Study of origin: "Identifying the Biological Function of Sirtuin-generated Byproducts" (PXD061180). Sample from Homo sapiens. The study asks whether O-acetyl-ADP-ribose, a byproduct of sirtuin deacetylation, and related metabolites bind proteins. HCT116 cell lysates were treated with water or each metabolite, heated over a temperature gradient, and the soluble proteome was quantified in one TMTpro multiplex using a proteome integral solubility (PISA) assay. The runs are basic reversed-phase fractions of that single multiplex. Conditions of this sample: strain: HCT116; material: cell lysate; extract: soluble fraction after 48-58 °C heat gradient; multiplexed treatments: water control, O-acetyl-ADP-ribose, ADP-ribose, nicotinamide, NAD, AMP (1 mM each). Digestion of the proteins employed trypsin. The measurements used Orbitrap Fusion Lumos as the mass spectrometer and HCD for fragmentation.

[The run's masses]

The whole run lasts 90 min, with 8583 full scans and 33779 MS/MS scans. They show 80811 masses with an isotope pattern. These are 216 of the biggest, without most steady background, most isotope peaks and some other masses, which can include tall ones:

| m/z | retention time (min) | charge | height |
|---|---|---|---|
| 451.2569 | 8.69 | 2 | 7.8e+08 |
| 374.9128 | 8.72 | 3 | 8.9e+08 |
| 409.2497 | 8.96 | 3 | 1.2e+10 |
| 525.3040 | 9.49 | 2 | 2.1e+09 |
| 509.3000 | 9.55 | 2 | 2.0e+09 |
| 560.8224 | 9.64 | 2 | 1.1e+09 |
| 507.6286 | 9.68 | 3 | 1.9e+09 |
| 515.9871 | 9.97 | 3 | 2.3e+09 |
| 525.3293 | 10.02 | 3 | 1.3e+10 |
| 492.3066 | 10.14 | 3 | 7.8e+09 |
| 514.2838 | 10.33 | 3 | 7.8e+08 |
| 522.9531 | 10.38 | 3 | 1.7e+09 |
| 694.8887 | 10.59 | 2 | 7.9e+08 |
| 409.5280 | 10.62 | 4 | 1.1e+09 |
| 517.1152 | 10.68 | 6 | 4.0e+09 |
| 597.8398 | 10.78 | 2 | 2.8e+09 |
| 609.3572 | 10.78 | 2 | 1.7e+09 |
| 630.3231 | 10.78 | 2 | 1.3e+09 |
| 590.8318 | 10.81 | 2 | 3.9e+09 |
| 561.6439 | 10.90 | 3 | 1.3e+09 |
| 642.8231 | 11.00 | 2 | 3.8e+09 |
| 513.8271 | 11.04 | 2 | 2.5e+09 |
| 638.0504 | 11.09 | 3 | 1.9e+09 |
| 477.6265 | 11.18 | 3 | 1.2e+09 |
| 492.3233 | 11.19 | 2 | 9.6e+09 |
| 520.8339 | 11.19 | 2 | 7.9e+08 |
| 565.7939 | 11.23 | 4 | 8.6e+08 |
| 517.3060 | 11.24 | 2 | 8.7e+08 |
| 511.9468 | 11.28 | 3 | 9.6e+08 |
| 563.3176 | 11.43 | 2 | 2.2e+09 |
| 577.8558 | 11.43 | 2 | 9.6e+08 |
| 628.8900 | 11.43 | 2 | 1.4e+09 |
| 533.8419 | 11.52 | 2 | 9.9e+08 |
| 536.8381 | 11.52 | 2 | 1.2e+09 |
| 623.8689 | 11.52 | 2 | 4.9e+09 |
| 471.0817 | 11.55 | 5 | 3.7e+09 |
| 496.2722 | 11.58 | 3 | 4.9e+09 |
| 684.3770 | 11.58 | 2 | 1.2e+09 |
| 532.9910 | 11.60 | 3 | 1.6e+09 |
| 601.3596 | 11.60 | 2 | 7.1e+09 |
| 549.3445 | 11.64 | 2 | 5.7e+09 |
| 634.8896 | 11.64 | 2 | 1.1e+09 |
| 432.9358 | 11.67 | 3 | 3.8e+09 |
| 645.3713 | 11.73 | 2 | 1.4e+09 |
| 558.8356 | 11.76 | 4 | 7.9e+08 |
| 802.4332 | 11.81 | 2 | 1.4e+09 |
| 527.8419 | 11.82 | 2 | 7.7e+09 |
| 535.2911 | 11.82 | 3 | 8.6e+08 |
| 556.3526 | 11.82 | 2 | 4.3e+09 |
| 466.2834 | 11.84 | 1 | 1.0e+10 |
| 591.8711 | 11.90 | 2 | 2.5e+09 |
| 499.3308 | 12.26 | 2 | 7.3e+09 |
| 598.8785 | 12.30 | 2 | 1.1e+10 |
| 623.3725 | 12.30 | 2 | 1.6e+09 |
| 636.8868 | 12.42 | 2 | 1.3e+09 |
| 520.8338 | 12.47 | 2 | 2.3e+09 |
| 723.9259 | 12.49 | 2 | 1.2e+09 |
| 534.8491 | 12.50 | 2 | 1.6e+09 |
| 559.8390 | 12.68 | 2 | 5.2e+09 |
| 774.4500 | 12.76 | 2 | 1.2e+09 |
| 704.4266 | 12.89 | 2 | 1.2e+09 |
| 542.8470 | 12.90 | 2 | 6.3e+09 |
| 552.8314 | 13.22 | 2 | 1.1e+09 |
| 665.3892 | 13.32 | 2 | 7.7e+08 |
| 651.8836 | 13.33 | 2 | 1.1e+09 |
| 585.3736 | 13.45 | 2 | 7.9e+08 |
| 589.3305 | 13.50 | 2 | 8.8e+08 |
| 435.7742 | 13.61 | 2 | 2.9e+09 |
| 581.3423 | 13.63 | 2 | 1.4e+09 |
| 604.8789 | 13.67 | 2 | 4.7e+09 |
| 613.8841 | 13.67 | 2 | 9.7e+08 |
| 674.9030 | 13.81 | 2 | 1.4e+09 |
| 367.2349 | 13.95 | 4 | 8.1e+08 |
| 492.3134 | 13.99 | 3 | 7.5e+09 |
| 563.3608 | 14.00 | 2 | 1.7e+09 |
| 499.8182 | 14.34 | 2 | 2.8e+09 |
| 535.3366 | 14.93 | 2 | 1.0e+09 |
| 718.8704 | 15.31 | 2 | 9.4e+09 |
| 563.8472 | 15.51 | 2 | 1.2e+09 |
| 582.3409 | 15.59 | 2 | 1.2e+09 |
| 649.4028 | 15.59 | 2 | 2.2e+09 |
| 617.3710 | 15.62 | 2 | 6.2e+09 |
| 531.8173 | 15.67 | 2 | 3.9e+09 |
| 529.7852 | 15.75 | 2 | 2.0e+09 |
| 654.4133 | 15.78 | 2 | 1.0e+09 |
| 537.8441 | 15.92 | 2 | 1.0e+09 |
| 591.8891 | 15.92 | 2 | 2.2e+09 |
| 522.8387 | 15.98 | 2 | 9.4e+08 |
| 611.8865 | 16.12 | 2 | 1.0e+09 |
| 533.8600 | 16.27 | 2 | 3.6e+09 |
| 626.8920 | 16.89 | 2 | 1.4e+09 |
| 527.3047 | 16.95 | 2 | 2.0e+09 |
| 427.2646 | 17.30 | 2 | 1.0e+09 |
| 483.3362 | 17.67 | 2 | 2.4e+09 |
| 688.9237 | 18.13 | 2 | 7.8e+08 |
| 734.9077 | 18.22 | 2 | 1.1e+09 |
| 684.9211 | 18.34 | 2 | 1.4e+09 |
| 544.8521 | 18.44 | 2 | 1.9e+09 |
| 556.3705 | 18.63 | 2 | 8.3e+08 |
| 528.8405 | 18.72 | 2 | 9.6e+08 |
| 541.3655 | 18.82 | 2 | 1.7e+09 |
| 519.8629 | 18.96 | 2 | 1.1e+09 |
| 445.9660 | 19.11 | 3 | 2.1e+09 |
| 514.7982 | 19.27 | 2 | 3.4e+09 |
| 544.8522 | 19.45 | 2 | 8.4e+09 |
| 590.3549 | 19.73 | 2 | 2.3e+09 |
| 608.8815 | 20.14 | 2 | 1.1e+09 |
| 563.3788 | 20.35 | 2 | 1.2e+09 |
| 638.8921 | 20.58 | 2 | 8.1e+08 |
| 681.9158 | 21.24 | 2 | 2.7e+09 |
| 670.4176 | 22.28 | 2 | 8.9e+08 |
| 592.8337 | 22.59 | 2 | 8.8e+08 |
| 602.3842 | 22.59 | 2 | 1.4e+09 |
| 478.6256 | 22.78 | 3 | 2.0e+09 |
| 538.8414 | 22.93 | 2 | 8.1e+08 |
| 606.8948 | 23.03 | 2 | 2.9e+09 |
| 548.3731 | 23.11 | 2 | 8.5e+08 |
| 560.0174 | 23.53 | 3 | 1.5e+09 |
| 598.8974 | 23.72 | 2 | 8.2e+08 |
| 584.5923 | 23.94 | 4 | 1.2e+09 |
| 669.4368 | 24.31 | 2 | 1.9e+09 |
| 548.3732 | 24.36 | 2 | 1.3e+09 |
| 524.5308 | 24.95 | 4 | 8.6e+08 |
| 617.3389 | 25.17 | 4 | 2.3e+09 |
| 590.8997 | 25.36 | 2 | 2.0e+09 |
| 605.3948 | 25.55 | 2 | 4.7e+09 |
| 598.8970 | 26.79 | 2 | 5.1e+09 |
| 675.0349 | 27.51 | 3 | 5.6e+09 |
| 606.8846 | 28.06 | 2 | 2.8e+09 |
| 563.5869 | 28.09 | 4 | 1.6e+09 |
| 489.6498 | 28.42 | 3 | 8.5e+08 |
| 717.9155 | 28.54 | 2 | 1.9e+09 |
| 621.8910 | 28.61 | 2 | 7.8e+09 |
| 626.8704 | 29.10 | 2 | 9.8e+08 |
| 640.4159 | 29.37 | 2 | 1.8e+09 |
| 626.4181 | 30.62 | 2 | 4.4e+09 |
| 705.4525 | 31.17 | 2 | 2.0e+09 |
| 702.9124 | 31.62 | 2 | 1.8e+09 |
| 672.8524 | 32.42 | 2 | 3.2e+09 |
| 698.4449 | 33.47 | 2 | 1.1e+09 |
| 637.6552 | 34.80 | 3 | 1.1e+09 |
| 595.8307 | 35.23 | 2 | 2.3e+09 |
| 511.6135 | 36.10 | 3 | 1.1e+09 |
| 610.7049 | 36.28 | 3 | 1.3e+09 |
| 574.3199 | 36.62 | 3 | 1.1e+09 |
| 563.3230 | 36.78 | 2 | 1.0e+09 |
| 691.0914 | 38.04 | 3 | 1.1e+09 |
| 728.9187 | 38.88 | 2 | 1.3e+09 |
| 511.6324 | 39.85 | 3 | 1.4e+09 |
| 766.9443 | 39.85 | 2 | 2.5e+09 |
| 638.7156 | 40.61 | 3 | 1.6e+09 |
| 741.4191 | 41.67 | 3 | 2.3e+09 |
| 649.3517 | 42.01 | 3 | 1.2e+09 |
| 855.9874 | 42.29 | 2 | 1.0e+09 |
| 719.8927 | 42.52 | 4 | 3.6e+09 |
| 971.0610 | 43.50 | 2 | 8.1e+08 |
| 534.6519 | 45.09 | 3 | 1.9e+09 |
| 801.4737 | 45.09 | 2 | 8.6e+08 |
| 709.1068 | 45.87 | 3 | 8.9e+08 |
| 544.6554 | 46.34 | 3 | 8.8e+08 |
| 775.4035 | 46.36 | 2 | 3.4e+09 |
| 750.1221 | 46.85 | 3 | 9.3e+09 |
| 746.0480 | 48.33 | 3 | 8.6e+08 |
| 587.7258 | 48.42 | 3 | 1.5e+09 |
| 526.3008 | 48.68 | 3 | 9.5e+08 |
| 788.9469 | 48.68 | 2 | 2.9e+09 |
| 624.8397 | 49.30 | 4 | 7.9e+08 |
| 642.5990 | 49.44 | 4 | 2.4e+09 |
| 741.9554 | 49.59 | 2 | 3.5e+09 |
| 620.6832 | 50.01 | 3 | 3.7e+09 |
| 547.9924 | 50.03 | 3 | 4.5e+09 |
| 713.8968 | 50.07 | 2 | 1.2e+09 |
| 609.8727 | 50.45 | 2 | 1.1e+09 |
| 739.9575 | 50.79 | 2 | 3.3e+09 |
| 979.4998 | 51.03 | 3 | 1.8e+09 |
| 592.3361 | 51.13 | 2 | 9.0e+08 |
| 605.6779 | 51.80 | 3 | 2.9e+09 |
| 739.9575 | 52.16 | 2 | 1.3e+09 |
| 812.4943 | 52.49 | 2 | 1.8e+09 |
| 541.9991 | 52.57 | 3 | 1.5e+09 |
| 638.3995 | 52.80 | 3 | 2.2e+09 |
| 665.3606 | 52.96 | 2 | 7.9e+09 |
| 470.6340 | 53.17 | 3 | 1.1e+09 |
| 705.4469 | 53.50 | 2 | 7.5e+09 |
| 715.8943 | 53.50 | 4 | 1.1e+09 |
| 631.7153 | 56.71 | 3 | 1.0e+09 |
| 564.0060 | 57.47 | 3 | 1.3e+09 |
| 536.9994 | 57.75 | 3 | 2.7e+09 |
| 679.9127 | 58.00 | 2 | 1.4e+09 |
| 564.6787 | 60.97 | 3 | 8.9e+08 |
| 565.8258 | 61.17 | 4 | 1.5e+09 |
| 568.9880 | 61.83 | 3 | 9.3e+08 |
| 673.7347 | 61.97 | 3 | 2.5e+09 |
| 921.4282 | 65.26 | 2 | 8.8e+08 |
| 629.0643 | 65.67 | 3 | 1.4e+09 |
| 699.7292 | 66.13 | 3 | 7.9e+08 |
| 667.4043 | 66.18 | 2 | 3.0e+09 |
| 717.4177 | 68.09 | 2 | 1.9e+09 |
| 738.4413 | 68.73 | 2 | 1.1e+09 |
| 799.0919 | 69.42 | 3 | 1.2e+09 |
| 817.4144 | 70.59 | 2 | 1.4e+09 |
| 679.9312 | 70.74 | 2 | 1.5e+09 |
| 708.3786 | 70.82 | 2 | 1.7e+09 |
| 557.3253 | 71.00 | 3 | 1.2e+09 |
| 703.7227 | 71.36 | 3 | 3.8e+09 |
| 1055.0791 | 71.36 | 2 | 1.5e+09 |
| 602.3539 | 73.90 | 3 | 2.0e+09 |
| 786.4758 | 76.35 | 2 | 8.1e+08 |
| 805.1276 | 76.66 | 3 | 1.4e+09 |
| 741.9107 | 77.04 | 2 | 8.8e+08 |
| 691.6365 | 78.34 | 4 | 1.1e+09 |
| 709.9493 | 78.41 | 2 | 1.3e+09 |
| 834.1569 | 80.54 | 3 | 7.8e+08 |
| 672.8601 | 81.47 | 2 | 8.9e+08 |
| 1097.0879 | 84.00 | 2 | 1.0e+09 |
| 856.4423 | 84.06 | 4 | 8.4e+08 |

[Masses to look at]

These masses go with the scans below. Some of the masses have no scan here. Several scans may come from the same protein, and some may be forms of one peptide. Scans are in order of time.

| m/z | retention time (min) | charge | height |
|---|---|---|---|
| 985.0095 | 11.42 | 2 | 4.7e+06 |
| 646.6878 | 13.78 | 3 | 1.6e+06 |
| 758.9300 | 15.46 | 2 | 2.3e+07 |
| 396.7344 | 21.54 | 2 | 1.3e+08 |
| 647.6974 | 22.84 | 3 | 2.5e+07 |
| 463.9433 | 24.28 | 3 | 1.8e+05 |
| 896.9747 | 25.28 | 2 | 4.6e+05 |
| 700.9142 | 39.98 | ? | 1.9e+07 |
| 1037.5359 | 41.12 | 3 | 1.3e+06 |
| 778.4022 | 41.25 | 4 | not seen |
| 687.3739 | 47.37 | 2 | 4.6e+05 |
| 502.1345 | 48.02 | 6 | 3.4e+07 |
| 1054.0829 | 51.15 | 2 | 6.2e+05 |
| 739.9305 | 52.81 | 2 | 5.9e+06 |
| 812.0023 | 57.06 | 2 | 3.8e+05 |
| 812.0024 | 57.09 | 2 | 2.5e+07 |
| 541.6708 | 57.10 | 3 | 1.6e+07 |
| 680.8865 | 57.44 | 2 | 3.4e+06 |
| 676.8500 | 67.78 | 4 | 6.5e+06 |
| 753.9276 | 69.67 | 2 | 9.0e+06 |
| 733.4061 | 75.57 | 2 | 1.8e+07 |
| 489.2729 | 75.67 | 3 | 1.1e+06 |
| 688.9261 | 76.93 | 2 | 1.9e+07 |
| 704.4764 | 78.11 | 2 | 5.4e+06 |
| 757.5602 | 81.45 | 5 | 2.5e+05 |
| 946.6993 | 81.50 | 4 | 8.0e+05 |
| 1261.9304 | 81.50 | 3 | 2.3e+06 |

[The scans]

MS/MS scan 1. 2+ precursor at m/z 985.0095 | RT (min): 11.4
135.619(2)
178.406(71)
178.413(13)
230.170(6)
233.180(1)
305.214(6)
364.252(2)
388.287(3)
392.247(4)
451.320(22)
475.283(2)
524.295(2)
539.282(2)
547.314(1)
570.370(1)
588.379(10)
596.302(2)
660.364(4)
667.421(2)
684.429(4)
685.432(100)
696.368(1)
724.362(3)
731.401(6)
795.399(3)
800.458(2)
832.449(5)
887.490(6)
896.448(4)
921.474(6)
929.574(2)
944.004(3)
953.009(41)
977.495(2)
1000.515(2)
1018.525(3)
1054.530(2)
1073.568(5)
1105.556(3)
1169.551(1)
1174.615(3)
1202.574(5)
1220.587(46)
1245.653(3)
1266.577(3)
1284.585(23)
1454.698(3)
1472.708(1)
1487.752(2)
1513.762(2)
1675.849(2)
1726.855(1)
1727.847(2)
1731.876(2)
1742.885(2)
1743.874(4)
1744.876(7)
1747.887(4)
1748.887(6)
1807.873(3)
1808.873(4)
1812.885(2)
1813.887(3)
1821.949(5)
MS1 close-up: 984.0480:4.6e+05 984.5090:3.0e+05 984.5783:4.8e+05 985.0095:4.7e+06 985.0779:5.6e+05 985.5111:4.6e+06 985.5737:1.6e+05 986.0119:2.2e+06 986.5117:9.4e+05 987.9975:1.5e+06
Potential peptides:
- (+304.21)-SM(+15.99)GQATWSDPHK(+304.21) [0.99]
Protein: L-xylulose reductase (DCXR, Q7Z4W1)
Assignments:
y3 685.432
b9-CH4SO 1220.587
precursor-CH4SO++ 953.009
b9 1284.585
y1 451.320
y2 588.379
y5 887.490
tag ion 305.214
b5-CH4SO 731.401
b6-CH4SO 832.449
y6 1073.568
b1 392.247
b6 896.448
b4-CH4SO 660.364
b8-CH4SO 1105.556
y8 1245.653
b9-H2O 1266.577
y7 1174.615
b7-CH4SO 1018.525
b11-CH4SO 1454.698
b4 724.362
b5 795.399
y4 800.458
a1 364.252
y3-H2O 667.421
b2 539.282
b3 596.302
y11-CH4SO 1513.762
b2-CH4SO 475.283
a4 696.368
y2-H2O 570.370
b8 1169.551

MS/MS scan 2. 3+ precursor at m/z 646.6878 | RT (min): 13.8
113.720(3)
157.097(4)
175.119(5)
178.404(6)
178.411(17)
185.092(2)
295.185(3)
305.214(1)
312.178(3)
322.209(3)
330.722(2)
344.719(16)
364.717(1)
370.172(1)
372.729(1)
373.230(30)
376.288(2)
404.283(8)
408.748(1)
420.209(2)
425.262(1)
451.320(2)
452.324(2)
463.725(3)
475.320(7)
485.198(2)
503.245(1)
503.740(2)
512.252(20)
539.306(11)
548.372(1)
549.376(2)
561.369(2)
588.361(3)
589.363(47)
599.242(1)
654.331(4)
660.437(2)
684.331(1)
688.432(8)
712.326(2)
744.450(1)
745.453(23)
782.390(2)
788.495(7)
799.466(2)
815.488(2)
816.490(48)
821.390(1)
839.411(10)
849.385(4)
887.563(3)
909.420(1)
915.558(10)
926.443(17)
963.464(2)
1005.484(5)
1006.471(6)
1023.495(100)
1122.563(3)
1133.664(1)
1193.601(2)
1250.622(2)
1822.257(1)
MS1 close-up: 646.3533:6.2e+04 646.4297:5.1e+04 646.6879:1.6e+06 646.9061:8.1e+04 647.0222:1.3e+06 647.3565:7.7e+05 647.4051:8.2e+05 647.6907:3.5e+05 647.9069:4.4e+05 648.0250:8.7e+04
Potential peptides:
- (+304.21)-VANVGAVPSGQDNIHR [0.99]
Protein: AP-3 complex subunit beta-1 (AP3B1, O00203)
Assignments:
y9 1023.495
b6 816.490
b3 589.363
b5 745.453
y9++ 512.252
y8 926.443
y4 539.306
y7 839.411
b7 915.558
b1 404.283
b4 688.432
b2 475.320
a6 788.495
y9-NH3 1006.471
y1 175.119
y9-H2O 1005.484
y5 654.331
internal VG 157.097
y2 312.178
y8++ 463.725
y10 1122.563
a7 887.563
y12 1250.622
internal PS 185.092
a1 376.288
a4 660.437
y7++ 420.209
y6 782.390
y11 1193.601
y9-NH3++ 503.740
a3 561.369
b6-NH3 799.466
internal PSGQD 485.198
tag ion 305.214
y8-NH3 909.420
internal PSGQDN 599.242
y9-H2O++ 503.245
internal PSGQ 370.172
y3 425.262

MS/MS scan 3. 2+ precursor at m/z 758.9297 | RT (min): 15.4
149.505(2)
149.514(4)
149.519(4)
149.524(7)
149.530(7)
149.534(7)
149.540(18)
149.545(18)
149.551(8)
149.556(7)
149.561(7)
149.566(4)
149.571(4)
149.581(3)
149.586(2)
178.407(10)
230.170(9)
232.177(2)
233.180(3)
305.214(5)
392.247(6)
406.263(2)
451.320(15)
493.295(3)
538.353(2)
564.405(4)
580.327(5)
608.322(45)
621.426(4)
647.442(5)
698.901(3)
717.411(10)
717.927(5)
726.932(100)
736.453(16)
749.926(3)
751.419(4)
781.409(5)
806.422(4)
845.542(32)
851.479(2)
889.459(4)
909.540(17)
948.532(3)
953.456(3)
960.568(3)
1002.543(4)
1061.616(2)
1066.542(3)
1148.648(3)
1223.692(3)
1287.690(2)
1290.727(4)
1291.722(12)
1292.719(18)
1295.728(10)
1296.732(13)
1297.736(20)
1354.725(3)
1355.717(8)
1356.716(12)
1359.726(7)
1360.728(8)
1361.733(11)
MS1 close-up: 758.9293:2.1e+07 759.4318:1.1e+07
Potential peptides:
- (+304.21)-STDPTM(+15.99)IK(+304.21) [0.99]
Protein: AP-3 complex subunit beta-1 (AP3B1, O00203)
Assignments:
precursor-CH4SO++ 726.932
b3 608.322
y5-CH4SO 845.542
y5 909.540
y1 451.320
b1 392.247
a3 580.327
tag ion 305.214
y3-CH4SO 647.442
y2 564.405
b5 806.422
b7-CH4SO 1002.543
b6-CH4SO 889.459
b7 1066.542
precursor-H2O++ 749.926
b6 953.456
y6-CH4SO 960.568
b2 493.295
y7-CH4SO 1061.616

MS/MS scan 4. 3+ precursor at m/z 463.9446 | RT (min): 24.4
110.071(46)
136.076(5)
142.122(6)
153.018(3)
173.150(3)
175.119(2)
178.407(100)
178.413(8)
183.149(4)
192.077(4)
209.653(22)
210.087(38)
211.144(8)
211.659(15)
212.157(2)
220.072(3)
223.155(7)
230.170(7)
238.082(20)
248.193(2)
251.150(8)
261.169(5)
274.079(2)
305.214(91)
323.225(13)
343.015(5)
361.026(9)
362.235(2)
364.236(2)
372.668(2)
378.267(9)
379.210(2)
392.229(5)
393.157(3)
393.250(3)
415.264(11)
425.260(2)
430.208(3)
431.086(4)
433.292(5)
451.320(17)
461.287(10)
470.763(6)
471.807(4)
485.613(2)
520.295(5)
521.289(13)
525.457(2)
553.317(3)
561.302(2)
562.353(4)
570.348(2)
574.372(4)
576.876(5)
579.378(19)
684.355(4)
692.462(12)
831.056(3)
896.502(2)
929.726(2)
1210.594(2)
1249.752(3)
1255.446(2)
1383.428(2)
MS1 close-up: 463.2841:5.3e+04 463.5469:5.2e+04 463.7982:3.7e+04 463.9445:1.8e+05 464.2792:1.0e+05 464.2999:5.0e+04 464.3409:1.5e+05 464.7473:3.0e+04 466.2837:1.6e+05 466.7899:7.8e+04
Potential peptides: unknown

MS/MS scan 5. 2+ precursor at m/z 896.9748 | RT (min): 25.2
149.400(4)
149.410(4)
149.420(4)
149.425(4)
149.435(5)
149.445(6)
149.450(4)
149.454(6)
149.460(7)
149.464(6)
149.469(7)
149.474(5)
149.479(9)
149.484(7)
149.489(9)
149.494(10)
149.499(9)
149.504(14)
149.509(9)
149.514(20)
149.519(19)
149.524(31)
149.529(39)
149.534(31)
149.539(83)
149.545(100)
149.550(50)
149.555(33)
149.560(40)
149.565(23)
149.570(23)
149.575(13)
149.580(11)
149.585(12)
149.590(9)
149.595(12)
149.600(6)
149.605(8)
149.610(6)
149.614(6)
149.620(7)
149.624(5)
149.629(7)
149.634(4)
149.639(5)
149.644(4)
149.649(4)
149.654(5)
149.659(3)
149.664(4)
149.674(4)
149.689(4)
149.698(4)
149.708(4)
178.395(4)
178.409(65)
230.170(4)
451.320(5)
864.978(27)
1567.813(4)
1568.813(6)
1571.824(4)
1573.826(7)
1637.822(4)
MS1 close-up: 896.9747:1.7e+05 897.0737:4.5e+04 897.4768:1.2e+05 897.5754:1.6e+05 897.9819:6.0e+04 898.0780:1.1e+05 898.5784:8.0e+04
Potential peptides:
- (+304.21)-TGFNM(+15.99)DDLQK(+304.21) [0.60]
Protein: Protein MON2 homolog (MON2, Q7Z3U7), if the peptide is right
Assignments:
precursor-CH4SO++ 864.978
y1 451.320

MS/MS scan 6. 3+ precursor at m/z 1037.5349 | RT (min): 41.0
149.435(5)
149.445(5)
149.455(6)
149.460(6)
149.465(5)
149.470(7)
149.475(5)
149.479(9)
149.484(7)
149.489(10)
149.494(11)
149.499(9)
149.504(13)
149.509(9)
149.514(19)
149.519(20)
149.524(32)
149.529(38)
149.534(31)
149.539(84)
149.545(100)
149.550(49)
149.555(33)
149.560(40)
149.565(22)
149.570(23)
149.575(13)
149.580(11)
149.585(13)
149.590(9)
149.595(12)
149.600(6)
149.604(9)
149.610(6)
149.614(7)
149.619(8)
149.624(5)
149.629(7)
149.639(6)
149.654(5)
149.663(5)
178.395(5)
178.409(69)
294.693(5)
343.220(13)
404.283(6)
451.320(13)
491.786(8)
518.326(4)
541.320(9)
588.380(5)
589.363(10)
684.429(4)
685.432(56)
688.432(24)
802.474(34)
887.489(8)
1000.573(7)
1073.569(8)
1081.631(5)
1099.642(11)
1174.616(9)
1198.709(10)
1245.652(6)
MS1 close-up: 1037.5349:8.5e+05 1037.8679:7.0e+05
Compared with scan 1, the neutral mass is about 1141.58 Da heavier. Recurring here: scan 1's y1, y2, y3, y5, y6, y7 and y8.
Potential peptides:
- (+304.21)-VNAVNPTVVM(+15.99)TSM(+15.99)GQATWSDPHK(+304.21) [0.99]
Protein: L-xylulose reductase (DCXR, Q7Z4W1)
Assignments:
y3 685.432
b5 802.474
b4 688.432
y3++ 343.220
y1 451.320
b8 1099.642
b3 589.363
b9 1198.709
y7 1174.616
y6 1073.569
y5 887.489
b7 1000.573
b1 404.283
y8 1245.652
y2 588.380
y2++ 294.693
b8-H2O 1081.631
b2 518.326

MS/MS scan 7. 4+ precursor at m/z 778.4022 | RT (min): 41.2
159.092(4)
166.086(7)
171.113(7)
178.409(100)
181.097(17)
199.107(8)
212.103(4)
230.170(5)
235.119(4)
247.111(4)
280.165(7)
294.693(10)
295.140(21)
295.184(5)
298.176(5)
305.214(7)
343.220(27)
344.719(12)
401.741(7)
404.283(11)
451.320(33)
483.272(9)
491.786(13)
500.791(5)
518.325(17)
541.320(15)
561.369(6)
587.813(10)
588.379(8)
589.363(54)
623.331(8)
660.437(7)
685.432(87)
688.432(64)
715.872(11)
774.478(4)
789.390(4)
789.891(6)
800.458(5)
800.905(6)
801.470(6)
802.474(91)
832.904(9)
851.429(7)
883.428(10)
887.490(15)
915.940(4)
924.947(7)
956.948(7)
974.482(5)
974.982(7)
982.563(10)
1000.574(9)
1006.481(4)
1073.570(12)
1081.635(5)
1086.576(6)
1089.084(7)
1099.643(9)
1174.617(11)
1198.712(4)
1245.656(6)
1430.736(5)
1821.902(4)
The same neutral mass as scan 6, in a different charge state and at about the same time. The peaks in common include that scan's y2, y2++, y3, y3++, y5, y6, y7 and y8.
Potential peptides:
- (+304.21)-VNAVNPTVVM(+15.99)TSM(+15.99)GQATWSDPHK(+304.21) [0.99]
Protein: L-xylulose reductase (DCXR, Q7Z4W1)
Assignments:
b5 802.474
y3 685.432
b4 688.432
b3 589.363
y1 451.320
y3++ 343.220
internal PT-H2O 181.097
b2 518.325
y5 887.490
y6 1073.570
b1 404.283
y7 1174.617
y10++ 715.872
y13++ 883.428
y2++ 294.693
y7++ 587.813
b7-H2O 982.563
b8 1099.643
y12++ 832.904
b7 1000.574
y2 588.379
internal PT 199.107
y8++ 623.331
internal PTV-H2O 280.165
y15-CH4SO++ iso1 974.982
tag ion 305.214
y14-CH4SO++ 924.947
a4 660.437
y13-CH4SO++ 851.429
y14++ 956.948
internal AV 171.113
y8 1245.656
y11++ iso1 789.891
a3 561.369
y12-CH4SO++ 800.905
y4 800.458
internal PTV 298.176
y15-CH4SO++ 974.482
b8-H2O 1081.635
y10 1430.736
internal NP 212.103
a5 774.478
b9 1198.712
y11++ 789.390
internal PH 235.119
y15++ 1006.481
immonium W 159.092
internal VM(+15.99) 247.111

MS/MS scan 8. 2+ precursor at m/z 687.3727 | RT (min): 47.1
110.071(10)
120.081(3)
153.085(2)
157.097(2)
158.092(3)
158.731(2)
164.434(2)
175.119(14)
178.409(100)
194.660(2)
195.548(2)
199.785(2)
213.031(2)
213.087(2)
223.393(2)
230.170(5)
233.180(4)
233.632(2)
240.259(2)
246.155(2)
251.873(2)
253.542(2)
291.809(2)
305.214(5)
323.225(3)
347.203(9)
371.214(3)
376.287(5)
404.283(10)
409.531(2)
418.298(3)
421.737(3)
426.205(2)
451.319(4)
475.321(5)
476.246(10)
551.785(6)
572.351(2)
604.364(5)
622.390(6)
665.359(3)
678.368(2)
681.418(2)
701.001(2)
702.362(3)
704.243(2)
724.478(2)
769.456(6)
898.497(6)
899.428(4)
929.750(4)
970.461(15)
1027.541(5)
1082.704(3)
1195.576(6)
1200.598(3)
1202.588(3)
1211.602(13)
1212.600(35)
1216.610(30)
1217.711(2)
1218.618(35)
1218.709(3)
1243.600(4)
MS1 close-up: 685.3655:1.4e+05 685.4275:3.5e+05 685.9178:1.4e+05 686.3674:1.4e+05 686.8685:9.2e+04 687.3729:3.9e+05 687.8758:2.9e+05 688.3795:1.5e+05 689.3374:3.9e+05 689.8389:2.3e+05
Potential peptides:
- (+304.21)-VAFFEETAR [0.99]
Protein: Aminoacylase-1 (ACY1, Q03154)
Assignments:
y8 970.461
y1 175.119
b1 404.283
y4 476.246
y3 347.203
b3 622.390
b5 898.497
b4 769.456
tag ion 305.214
b6 1027.541
a1 376.287
b2 475.321
y7 899.428
immonium F 120.081
y1-NH3 158.092
precursor-H2O++ 678.368
y2 246.155

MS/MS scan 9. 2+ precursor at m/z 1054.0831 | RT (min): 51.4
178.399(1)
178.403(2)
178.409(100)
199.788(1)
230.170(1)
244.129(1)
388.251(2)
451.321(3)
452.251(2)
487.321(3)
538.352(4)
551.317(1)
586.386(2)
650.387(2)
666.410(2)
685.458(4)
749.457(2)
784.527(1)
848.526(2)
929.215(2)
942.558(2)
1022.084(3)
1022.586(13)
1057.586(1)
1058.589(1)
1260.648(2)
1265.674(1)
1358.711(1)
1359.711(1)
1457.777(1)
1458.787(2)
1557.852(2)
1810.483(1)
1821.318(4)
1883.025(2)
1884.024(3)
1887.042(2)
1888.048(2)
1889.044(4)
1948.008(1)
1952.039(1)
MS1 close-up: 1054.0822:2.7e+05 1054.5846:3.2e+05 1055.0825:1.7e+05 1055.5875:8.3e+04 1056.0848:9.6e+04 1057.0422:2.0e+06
Potential peptides:
- (+304.21)-M(+15.99)VVVVSDDYLQSK(+304.21) [0.90]
Protein: Myeloid differentiation primary response protein MyD88 (MYD88, Q99836)
Assignments:
b4-CH4SO 685.458
y2 538.352
y1 451.321
b2-CH4SO 487.321
precursor-CH4SO++ 1022.084
b1 452.251
b4 749.457
y5 942.558
y3 666.410
b3 650.387
b3-CH4SO 586.386
b5 848.526
b5-CH4SO 784.527
y9 iso1 1359.711
b2 551.317
y10 1457.777
y6 iso1 1058.589
y6 1057.586
y9 1358.711

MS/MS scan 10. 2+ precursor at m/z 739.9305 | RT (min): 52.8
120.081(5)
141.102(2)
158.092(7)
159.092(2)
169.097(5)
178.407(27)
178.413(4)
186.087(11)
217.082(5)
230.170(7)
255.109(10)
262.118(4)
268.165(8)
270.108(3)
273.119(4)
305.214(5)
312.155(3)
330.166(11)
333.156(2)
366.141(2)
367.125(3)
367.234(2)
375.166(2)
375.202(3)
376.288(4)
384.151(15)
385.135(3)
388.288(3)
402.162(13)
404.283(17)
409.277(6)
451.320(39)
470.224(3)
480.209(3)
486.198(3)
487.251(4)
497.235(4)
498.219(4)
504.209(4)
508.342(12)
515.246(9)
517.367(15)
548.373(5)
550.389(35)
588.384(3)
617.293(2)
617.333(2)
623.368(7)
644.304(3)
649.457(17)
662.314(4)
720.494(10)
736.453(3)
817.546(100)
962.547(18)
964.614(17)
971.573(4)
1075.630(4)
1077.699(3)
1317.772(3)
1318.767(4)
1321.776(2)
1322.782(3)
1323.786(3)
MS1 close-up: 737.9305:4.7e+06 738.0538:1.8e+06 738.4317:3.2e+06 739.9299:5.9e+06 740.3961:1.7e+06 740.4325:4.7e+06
Potential peptides:
- NASELFPAVVK(+304.21) [0.99]
Protein: AP-3 complex subunit beta-1 (AP3B1, O00203)
Assignments:
y5 817.546
y1 451.320
y2 550.389
y6 964.614
y3 649.457
b4-H2O 384.151
b4 402.162
b2 186.087
internal SEL 330.166
b3-H2O 255.109
y4 720.494
b5 515.246
internal PAV 268.165
a2 158.092
y5++ 409.277
tag ion 305.214
internal SE 217.082
internal PA 169.097
immonium F 120.081
b5-H2O 497.235
b6 662.314
b3 273.119
b5-NH3 498.219
a5 487.251
internal SEL-H2O 312.155
b4-NH3 385.135
b6-H2O 644.304
y7 1077.699
internal PAVV 367.234
internal PA-CO 141.102

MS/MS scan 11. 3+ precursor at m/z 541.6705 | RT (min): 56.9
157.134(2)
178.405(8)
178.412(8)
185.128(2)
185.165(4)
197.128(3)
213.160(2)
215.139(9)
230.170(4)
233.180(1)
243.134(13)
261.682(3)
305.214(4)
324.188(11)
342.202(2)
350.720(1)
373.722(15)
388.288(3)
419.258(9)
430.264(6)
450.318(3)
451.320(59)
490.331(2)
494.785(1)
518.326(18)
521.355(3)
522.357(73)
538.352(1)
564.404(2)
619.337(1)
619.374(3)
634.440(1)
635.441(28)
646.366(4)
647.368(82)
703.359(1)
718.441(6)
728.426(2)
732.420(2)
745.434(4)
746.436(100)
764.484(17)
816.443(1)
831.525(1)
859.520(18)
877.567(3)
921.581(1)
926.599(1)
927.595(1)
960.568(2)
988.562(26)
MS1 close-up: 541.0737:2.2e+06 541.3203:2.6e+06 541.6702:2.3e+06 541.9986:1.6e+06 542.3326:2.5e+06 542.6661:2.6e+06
Potential peptides:
- (+304.21)-NVEVIELAK(+304.21) [0.99]
Protein: AP-3 complex subunit beta-1 (AP3B1, O00203)
Assignments:
b4 746.436
b3 647.368
y2 522.357
y1 451.320
y3 635.441
b6 988.562
b5 859.520
b2 518.326
y4 764.484
internal IE 243.134
b1 419.258
internal IE-CO 215.139
a4 718.441
tag ion 305.214
internal VI-CO 185.165
y5 877.567
y2++ 261.682
a3 619.374
internal EVI 342.202
b4-H2O 728.426
internal VI 213.160
a2 490.331
internal LA-CO 157.134
internal LA 185.128
a6 960.568
a5 831.525

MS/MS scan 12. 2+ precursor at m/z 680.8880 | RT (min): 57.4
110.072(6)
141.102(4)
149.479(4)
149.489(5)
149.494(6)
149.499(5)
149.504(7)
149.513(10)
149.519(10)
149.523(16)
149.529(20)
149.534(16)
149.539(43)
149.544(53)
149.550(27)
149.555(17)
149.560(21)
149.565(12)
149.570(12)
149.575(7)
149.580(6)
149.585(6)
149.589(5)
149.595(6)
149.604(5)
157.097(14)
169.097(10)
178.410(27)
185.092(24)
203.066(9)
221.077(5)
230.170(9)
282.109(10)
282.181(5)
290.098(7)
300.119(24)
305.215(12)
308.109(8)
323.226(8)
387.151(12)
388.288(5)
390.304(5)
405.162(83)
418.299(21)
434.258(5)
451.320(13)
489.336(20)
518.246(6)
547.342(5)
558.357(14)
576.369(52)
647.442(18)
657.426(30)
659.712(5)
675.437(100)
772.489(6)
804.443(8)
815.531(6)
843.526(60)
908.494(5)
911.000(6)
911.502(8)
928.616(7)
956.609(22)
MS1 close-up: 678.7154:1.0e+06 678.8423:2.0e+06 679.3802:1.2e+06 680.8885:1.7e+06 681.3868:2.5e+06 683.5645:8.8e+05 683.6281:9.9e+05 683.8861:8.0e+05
Potential peptides:
- (+304.21)-LASVPALPSDS [0.99]
Protein: Aminoacylase-1 (ACY1, Q03154)
Assignments:
b4 675.437
y4 405.162
b6 843.526
b3 576.369
b4-H2O 657.426
internal PS 185.092
internal PSD 300.119
b7 956.609
b1 418.299
b2 489.336
a4 647.442
internal PS-CO 157.097
b3-H2O 558.357
y4-H2O 387.151
tag ion 305.215
internal PA 169.097
internal PSD-H2O 282.109
y2-H2O 203.066
y3 308.109
y3-H2O 290.098
a7 928.616
a6 815.531
b5 772.489
y5 518.246
internal PAL 282.181
a1 390.304
y2 221.077
internal PA-CO 141.102

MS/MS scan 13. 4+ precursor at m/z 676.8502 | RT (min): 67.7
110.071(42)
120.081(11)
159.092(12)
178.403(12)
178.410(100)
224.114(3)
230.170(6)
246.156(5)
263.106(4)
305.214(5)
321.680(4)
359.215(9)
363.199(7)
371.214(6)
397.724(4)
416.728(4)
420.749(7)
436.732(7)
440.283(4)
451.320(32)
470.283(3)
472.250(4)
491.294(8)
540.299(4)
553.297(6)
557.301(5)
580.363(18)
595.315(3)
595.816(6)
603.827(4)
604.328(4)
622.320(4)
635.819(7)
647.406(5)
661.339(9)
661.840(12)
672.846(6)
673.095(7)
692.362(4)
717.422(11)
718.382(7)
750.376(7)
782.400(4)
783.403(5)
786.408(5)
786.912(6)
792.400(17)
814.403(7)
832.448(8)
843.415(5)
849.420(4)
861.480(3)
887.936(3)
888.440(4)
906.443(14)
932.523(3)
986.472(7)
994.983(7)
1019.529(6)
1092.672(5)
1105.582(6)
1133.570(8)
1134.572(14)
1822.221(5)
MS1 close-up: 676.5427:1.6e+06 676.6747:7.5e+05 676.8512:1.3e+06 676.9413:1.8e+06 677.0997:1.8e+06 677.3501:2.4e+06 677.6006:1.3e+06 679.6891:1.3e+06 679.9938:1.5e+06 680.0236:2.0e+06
Potential peptides:
- (+304.21)-WWDNLNHLN(+0.98)QFVDHEK(+304.21) [0.85]
- (+304.21)-WWDNLNHLNQ(+0.98)FVDHEK(+304.21) [0.10]
These differ only in where the modification sits.
Protein: Isopentenyl-diphosphate Delta-isomerase 1 (IDI1, Q13907)
Assignments, taking the likeliest candidate:
immonium H 110.071
y1 451.320
y2 580.363
b3 792.400
b4 906.443
immonium W 159.092
y8++ iso1 661.840
y3 717.422
immonium F 120.081
y3++ 359.215
y8++ 661.339
y4 832.448
b1 491.294
b6 1133.570
b7++ 635.819
a6 1105.582
y10++ iso1 786.912
b5 1019.529
tag ion 305.214
y10++ 786.408
y7++ iso1 604.328
b4-H2O 888.440
b8++ 692.362
y7++ 603.827
y4++ 416.728
y7-NH3++ 595.315

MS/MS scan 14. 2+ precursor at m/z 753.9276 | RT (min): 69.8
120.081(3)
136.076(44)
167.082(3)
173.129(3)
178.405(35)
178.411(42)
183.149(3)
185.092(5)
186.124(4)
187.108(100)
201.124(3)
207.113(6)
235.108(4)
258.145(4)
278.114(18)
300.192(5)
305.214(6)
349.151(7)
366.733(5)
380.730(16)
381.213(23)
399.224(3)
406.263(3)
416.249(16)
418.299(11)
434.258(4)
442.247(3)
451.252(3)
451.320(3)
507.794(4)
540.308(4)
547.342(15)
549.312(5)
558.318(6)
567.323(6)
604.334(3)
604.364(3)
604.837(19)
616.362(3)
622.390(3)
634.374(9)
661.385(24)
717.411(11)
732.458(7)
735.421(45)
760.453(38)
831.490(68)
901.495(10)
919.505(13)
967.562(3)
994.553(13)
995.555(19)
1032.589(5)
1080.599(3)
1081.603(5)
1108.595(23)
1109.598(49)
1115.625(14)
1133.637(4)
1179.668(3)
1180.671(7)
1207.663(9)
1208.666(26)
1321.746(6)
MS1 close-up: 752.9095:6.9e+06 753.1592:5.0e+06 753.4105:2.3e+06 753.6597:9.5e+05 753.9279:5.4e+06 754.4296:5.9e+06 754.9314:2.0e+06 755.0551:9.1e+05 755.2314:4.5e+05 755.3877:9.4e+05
Potential peptides:
- (+304.21)-LEGGVAYNVIPA [0.99]
Protein: Aminoacylase-1 (ACY1, Q03154)
Assignments:
y2 187.108
b6 831.490
immonium Y 136.076
b5 760.453
b4 661.385
b8 1108.595
internal YN 278.114
b2 547.342
b7 994.553
b1 418.299
b9 1207.663
internal AYN 349.151
a5 732.458
internal AY-CO 207.113
tag ion 305.214
y3 300.192
internal AY 235.108
b3 604.364
a9 1179.668
a8 1080.599

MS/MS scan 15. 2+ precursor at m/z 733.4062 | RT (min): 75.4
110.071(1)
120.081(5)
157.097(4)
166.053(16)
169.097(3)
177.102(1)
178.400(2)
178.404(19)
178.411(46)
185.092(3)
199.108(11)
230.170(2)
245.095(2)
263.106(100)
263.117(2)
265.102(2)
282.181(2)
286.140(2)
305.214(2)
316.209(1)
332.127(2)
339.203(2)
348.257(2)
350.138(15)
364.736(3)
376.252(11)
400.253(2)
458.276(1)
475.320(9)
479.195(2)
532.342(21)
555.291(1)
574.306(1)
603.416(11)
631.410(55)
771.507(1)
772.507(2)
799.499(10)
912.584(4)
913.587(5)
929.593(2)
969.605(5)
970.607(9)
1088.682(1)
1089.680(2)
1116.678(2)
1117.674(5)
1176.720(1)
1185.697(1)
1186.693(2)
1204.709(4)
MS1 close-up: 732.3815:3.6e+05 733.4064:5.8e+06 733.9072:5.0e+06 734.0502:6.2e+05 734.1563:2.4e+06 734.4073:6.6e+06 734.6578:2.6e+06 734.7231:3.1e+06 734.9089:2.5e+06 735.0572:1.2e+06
Potential peptides:
- (+304.21)-AVGVPALGFSPM(+15.99) [0.99]
Protein: Aminoacylase-1 (ACY1, Q03154)
Assignments:
y2 263.106
b4 631.410
b3 532.342
y1 166.053
y3 350.138
y2-CH4SO 199.108
a4 603.416
b1 376.252
b6 799.499
b2 475.320
b8 969.605
immonium F 120.081
b7 912.584
internal VG 157.097
internal PA 169.097
internal SP 185.092
internal PALG 339.203
y2-H2O 245.095
b9 1116.678
y3-H2O 332.127
tag ion 305.214
internal PAL 282.181
a1 348.257
y3-CH4SO 286.140
y4-H2O 479.195
a6 771.507
a9 1088.682
b10-H2O 1185.697

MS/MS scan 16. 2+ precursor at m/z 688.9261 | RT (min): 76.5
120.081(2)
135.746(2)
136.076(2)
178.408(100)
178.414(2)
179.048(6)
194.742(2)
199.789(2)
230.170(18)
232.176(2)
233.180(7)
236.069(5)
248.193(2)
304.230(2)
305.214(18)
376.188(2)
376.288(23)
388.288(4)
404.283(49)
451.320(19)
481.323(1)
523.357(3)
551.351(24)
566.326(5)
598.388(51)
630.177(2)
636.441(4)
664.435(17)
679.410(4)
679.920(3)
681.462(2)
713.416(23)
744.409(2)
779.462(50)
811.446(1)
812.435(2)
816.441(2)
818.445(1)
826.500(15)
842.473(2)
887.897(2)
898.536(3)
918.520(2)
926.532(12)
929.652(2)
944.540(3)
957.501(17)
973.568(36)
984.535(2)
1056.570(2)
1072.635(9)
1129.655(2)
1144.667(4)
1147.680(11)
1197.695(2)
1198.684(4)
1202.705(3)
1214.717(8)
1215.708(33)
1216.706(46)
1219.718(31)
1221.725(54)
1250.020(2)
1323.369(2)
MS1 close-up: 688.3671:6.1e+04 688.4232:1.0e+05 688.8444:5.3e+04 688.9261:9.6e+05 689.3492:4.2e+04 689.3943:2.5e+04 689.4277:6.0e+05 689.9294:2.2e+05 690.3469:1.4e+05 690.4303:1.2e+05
Potential peptides: not identified

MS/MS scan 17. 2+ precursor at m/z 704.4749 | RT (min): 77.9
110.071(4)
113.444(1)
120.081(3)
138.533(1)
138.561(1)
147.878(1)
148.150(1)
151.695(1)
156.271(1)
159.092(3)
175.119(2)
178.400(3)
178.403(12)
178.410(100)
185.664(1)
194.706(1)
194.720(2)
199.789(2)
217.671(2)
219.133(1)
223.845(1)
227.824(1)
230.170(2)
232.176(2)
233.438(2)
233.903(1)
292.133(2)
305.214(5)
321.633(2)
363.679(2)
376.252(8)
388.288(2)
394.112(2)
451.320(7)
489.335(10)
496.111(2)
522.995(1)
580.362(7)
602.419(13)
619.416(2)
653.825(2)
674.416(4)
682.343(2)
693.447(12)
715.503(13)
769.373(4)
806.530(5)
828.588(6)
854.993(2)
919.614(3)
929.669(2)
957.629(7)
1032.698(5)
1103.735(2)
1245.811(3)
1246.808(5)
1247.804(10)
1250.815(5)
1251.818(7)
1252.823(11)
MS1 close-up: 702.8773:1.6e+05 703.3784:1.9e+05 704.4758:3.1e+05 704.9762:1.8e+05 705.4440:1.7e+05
Potential peptides:
- (+304.21)-ALLLLEK(+304.21) [0.30]
- (+304.21)-ALLILEK(+304.21) [0.30]
- (+304.21)-AIILLEK(+304.21) [0.30]
Mass alone cannot separate the I and L versions.
Protein: Mitochondrial inner membrane m-AAA protease component AFG3L2 (AFG3L2, Q9Y4W6) (or a close relative)
Assignments, taking the likeliest candidate:
b4 715.503
b3 602.419
y3 693.447
b2 489.335
b1 376.252
y2 580.362
b6 957.629
y1 451.320
b5 828.588
y4 806.530
y6 1032.698
tag ion 305.214
y5 919.614

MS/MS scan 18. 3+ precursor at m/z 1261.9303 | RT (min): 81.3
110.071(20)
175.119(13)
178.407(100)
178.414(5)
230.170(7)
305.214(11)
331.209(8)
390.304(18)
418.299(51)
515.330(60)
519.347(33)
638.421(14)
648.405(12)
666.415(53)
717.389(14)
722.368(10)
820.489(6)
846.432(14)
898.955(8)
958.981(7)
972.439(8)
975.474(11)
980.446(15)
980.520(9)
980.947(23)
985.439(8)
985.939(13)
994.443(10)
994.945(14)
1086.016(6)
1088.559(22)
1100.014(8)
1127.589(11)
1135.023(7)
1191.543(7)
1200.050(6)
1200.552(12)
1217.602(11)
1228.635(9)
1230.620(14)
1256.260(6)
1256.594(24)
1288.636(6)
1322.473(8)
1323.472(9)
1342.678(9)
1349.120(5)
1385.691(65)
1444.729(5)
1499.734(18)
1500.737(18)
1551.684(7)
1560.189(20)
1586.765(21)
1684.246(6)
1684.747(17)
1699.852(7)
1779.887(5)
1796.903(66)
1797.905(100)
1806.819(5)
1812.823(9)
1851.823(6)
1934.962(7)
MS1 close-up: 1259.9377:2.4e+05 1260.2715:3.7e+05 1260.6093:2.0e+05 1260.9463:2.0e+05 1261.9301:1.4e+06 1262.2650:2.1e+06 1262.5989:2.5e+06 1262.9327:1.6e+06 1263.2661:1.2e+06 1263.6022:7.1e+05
Potential peptides:
- (+304.21)-ITFPGC(+57.02)FTNTC(+57.02)C(+57.02)SHPLSNPAELEESDALGVR [0.99]
Protein: Isopentenyl-diphosphate Delta-isomerase 1 (IDI1, Q13907)
Assignments:
y17 iso1 1797.905
y17 1796.903
y13 1385.691
y5 515.330
b3 666.415
b1 418.299
b2 519.347
precursor-NH3+++ iso1 1256.594
y10 1088.559
y15 1586.765
immonium H 110.071
y14 iso1 1500.737
a1 390.304
y14 1499.734
a3 638.421
y8 846.432
y7 717.389
b14++ iso1 994.945
b14-H2O++ iso1 985.939
y1 175.119
b18++ iso1 1200.552
b3-H2O 648.405
y9 975.474
tag ion 305.214
y11 1217.602
b7 1127.589
b14++ 994.443
b8 1228.635
b6 980.520
b9 1342.678
b14-H2O++ 985.439
y3 331.209
y17++ 898.955
y16 1699.852
b18-NH3++ 1191.543
y12 1288.636
b18++ 1200.050
precursor-NH3+++ 1256.260
b5 820.489
y17-NH3 1779.887

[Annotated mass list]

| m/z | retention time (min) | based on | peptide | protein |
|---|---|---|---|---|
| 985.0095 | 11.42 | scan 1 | (+304.21)-SM(+15.99)GQATWSDPHK(+304.21) | DCXR |
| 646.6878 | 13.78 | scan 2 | (+304.21)-VANVGAVPSGQDNIHR | AP3B1 |
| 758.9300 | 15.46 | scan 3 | (+304.21)-STDPTM(+15.99)IK(+304.21) | AP3B1 |
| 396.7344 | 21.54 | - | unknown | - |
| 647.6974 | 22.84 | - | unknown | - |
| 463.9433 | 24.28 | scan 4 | unknown | - |
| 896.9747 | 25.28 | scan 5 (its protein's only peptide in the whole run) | (+304.21)-TGFNM(+15.99)DDLQK(+304.21) (uncertain) | MON2, if the peptide is right (rests on one peptide) |
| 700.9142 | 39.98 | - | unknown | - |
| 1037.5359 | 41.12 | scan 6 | (+304.21)-VNAVNPTVVM(+15.99)TSM(+15.99)GQATWSDPHK(+304.21) | DCXR |
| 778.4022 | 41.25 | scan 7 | (+304.21)-VNAVNPTVVM(+15.99)TSM(+15.99)GQATWSDPHK(+304.21) | DCXR |
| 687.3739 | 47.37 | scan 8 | (+304.21)-VAFFEETAR | ACY1 |
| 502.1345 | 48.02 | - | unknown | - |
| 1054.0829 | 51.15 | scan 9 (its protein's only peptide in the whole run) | (+304.21)-M(+15.99)VVVVSDDYLQSK(+304.21) | MYD88 (rests on one peptide) |
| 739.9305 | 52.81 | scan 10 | NASELFPAVVK(+304.21) | AP3B1 |
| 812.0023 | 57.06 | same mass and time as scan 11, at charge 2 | (+304.21)-NVEVIELAK(+304.21) | AP3B1 |
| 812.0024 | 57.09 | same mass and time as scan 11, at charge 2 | (+304.21)-NVEVIELAK(+304.21) | AP3B1 |
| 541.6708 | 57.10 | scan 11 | (+304.21)-NVEVIELAK(+304.21) | AP3B1 |
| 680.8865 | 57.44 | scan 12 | (+304.21)-LASVPALPSDS | ACY1 |
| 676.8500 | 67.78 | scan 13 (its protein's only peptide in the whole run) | (+304.21)-WWDNLNHLN(+0.98)QFVDHEK(+304.21) (site uncertain) | IDI1 (rests on one peptide) |
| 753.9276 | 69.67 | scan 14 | (+304.21)-LEGGVAYNVIPA | ACY1 |
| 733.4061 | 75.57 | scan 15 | (+304.21)-AVGVPALGFSPM(+15.99) | ACY1 |
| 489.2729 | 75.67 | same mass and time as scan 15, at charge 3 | (+304.21)-AVGVPALGFSPM(+15.99) | ACY1 |
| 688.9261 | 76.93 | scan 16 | unknown | - |
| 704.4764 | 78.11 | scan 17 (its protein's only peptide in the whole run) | (+304.21)-ALLLLEK(+304.21) (I or L uncertain) | AFG3L2 (or a close relative) (rests on one peptide) |
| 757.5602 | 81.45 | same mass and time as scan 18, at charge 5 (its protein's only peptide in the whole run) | (+304.21)-ITFPGC(+57.02)FTNTC(+57.02)C(+57.02)SHPLSNPAELEESDALGVR | IDI1 (rests on one peptide) |
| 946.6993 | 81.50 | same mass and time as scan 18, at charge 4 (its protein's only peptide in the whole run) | (+304.21)-ITFPGC(+57.02)FTNTC(+57.02)C(+57.02)SHPLSNPAELEESDALGVR | IDI1 (rests on one peptide) |
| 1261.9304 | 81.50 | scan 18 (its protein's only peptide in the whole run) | (+304.21)-ITFPGC(+57.02)FTNTC(+57.02)C(+57.02)SHPLSNPAELEESDALGVR | IDI1 (rests on one peptide) |

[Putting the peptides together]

- Scans 1, 6 and 7: 2 peptides of L-xylulose reductase (DCXR, Q7Z4W1). These scans cover residues 174-196 of its 244 residues.
- Scans 2, 3, 10 and 11: 4 peptides of AP-3 complex subunit beta-1 (AP3B1, O00203). These scans cover residues 75-85, 379-386, 650-658 and 1029-1044 of its 1094 residues.
- Scans 8, 12, 14 and 15: 4 peptides of Aminoacylase-1 (ACY1, Q03154). These scans cover residues 35-43, 256-267, 354-365 and 398-408 of its 408 residues.
- Scans 13 and 18: 2 peptides of Isopentenyl-diphosphate Delta-isomerase 1 (IDI1, Q13907). These scans cover residues 75-105 and 208-223 of its 227 residues.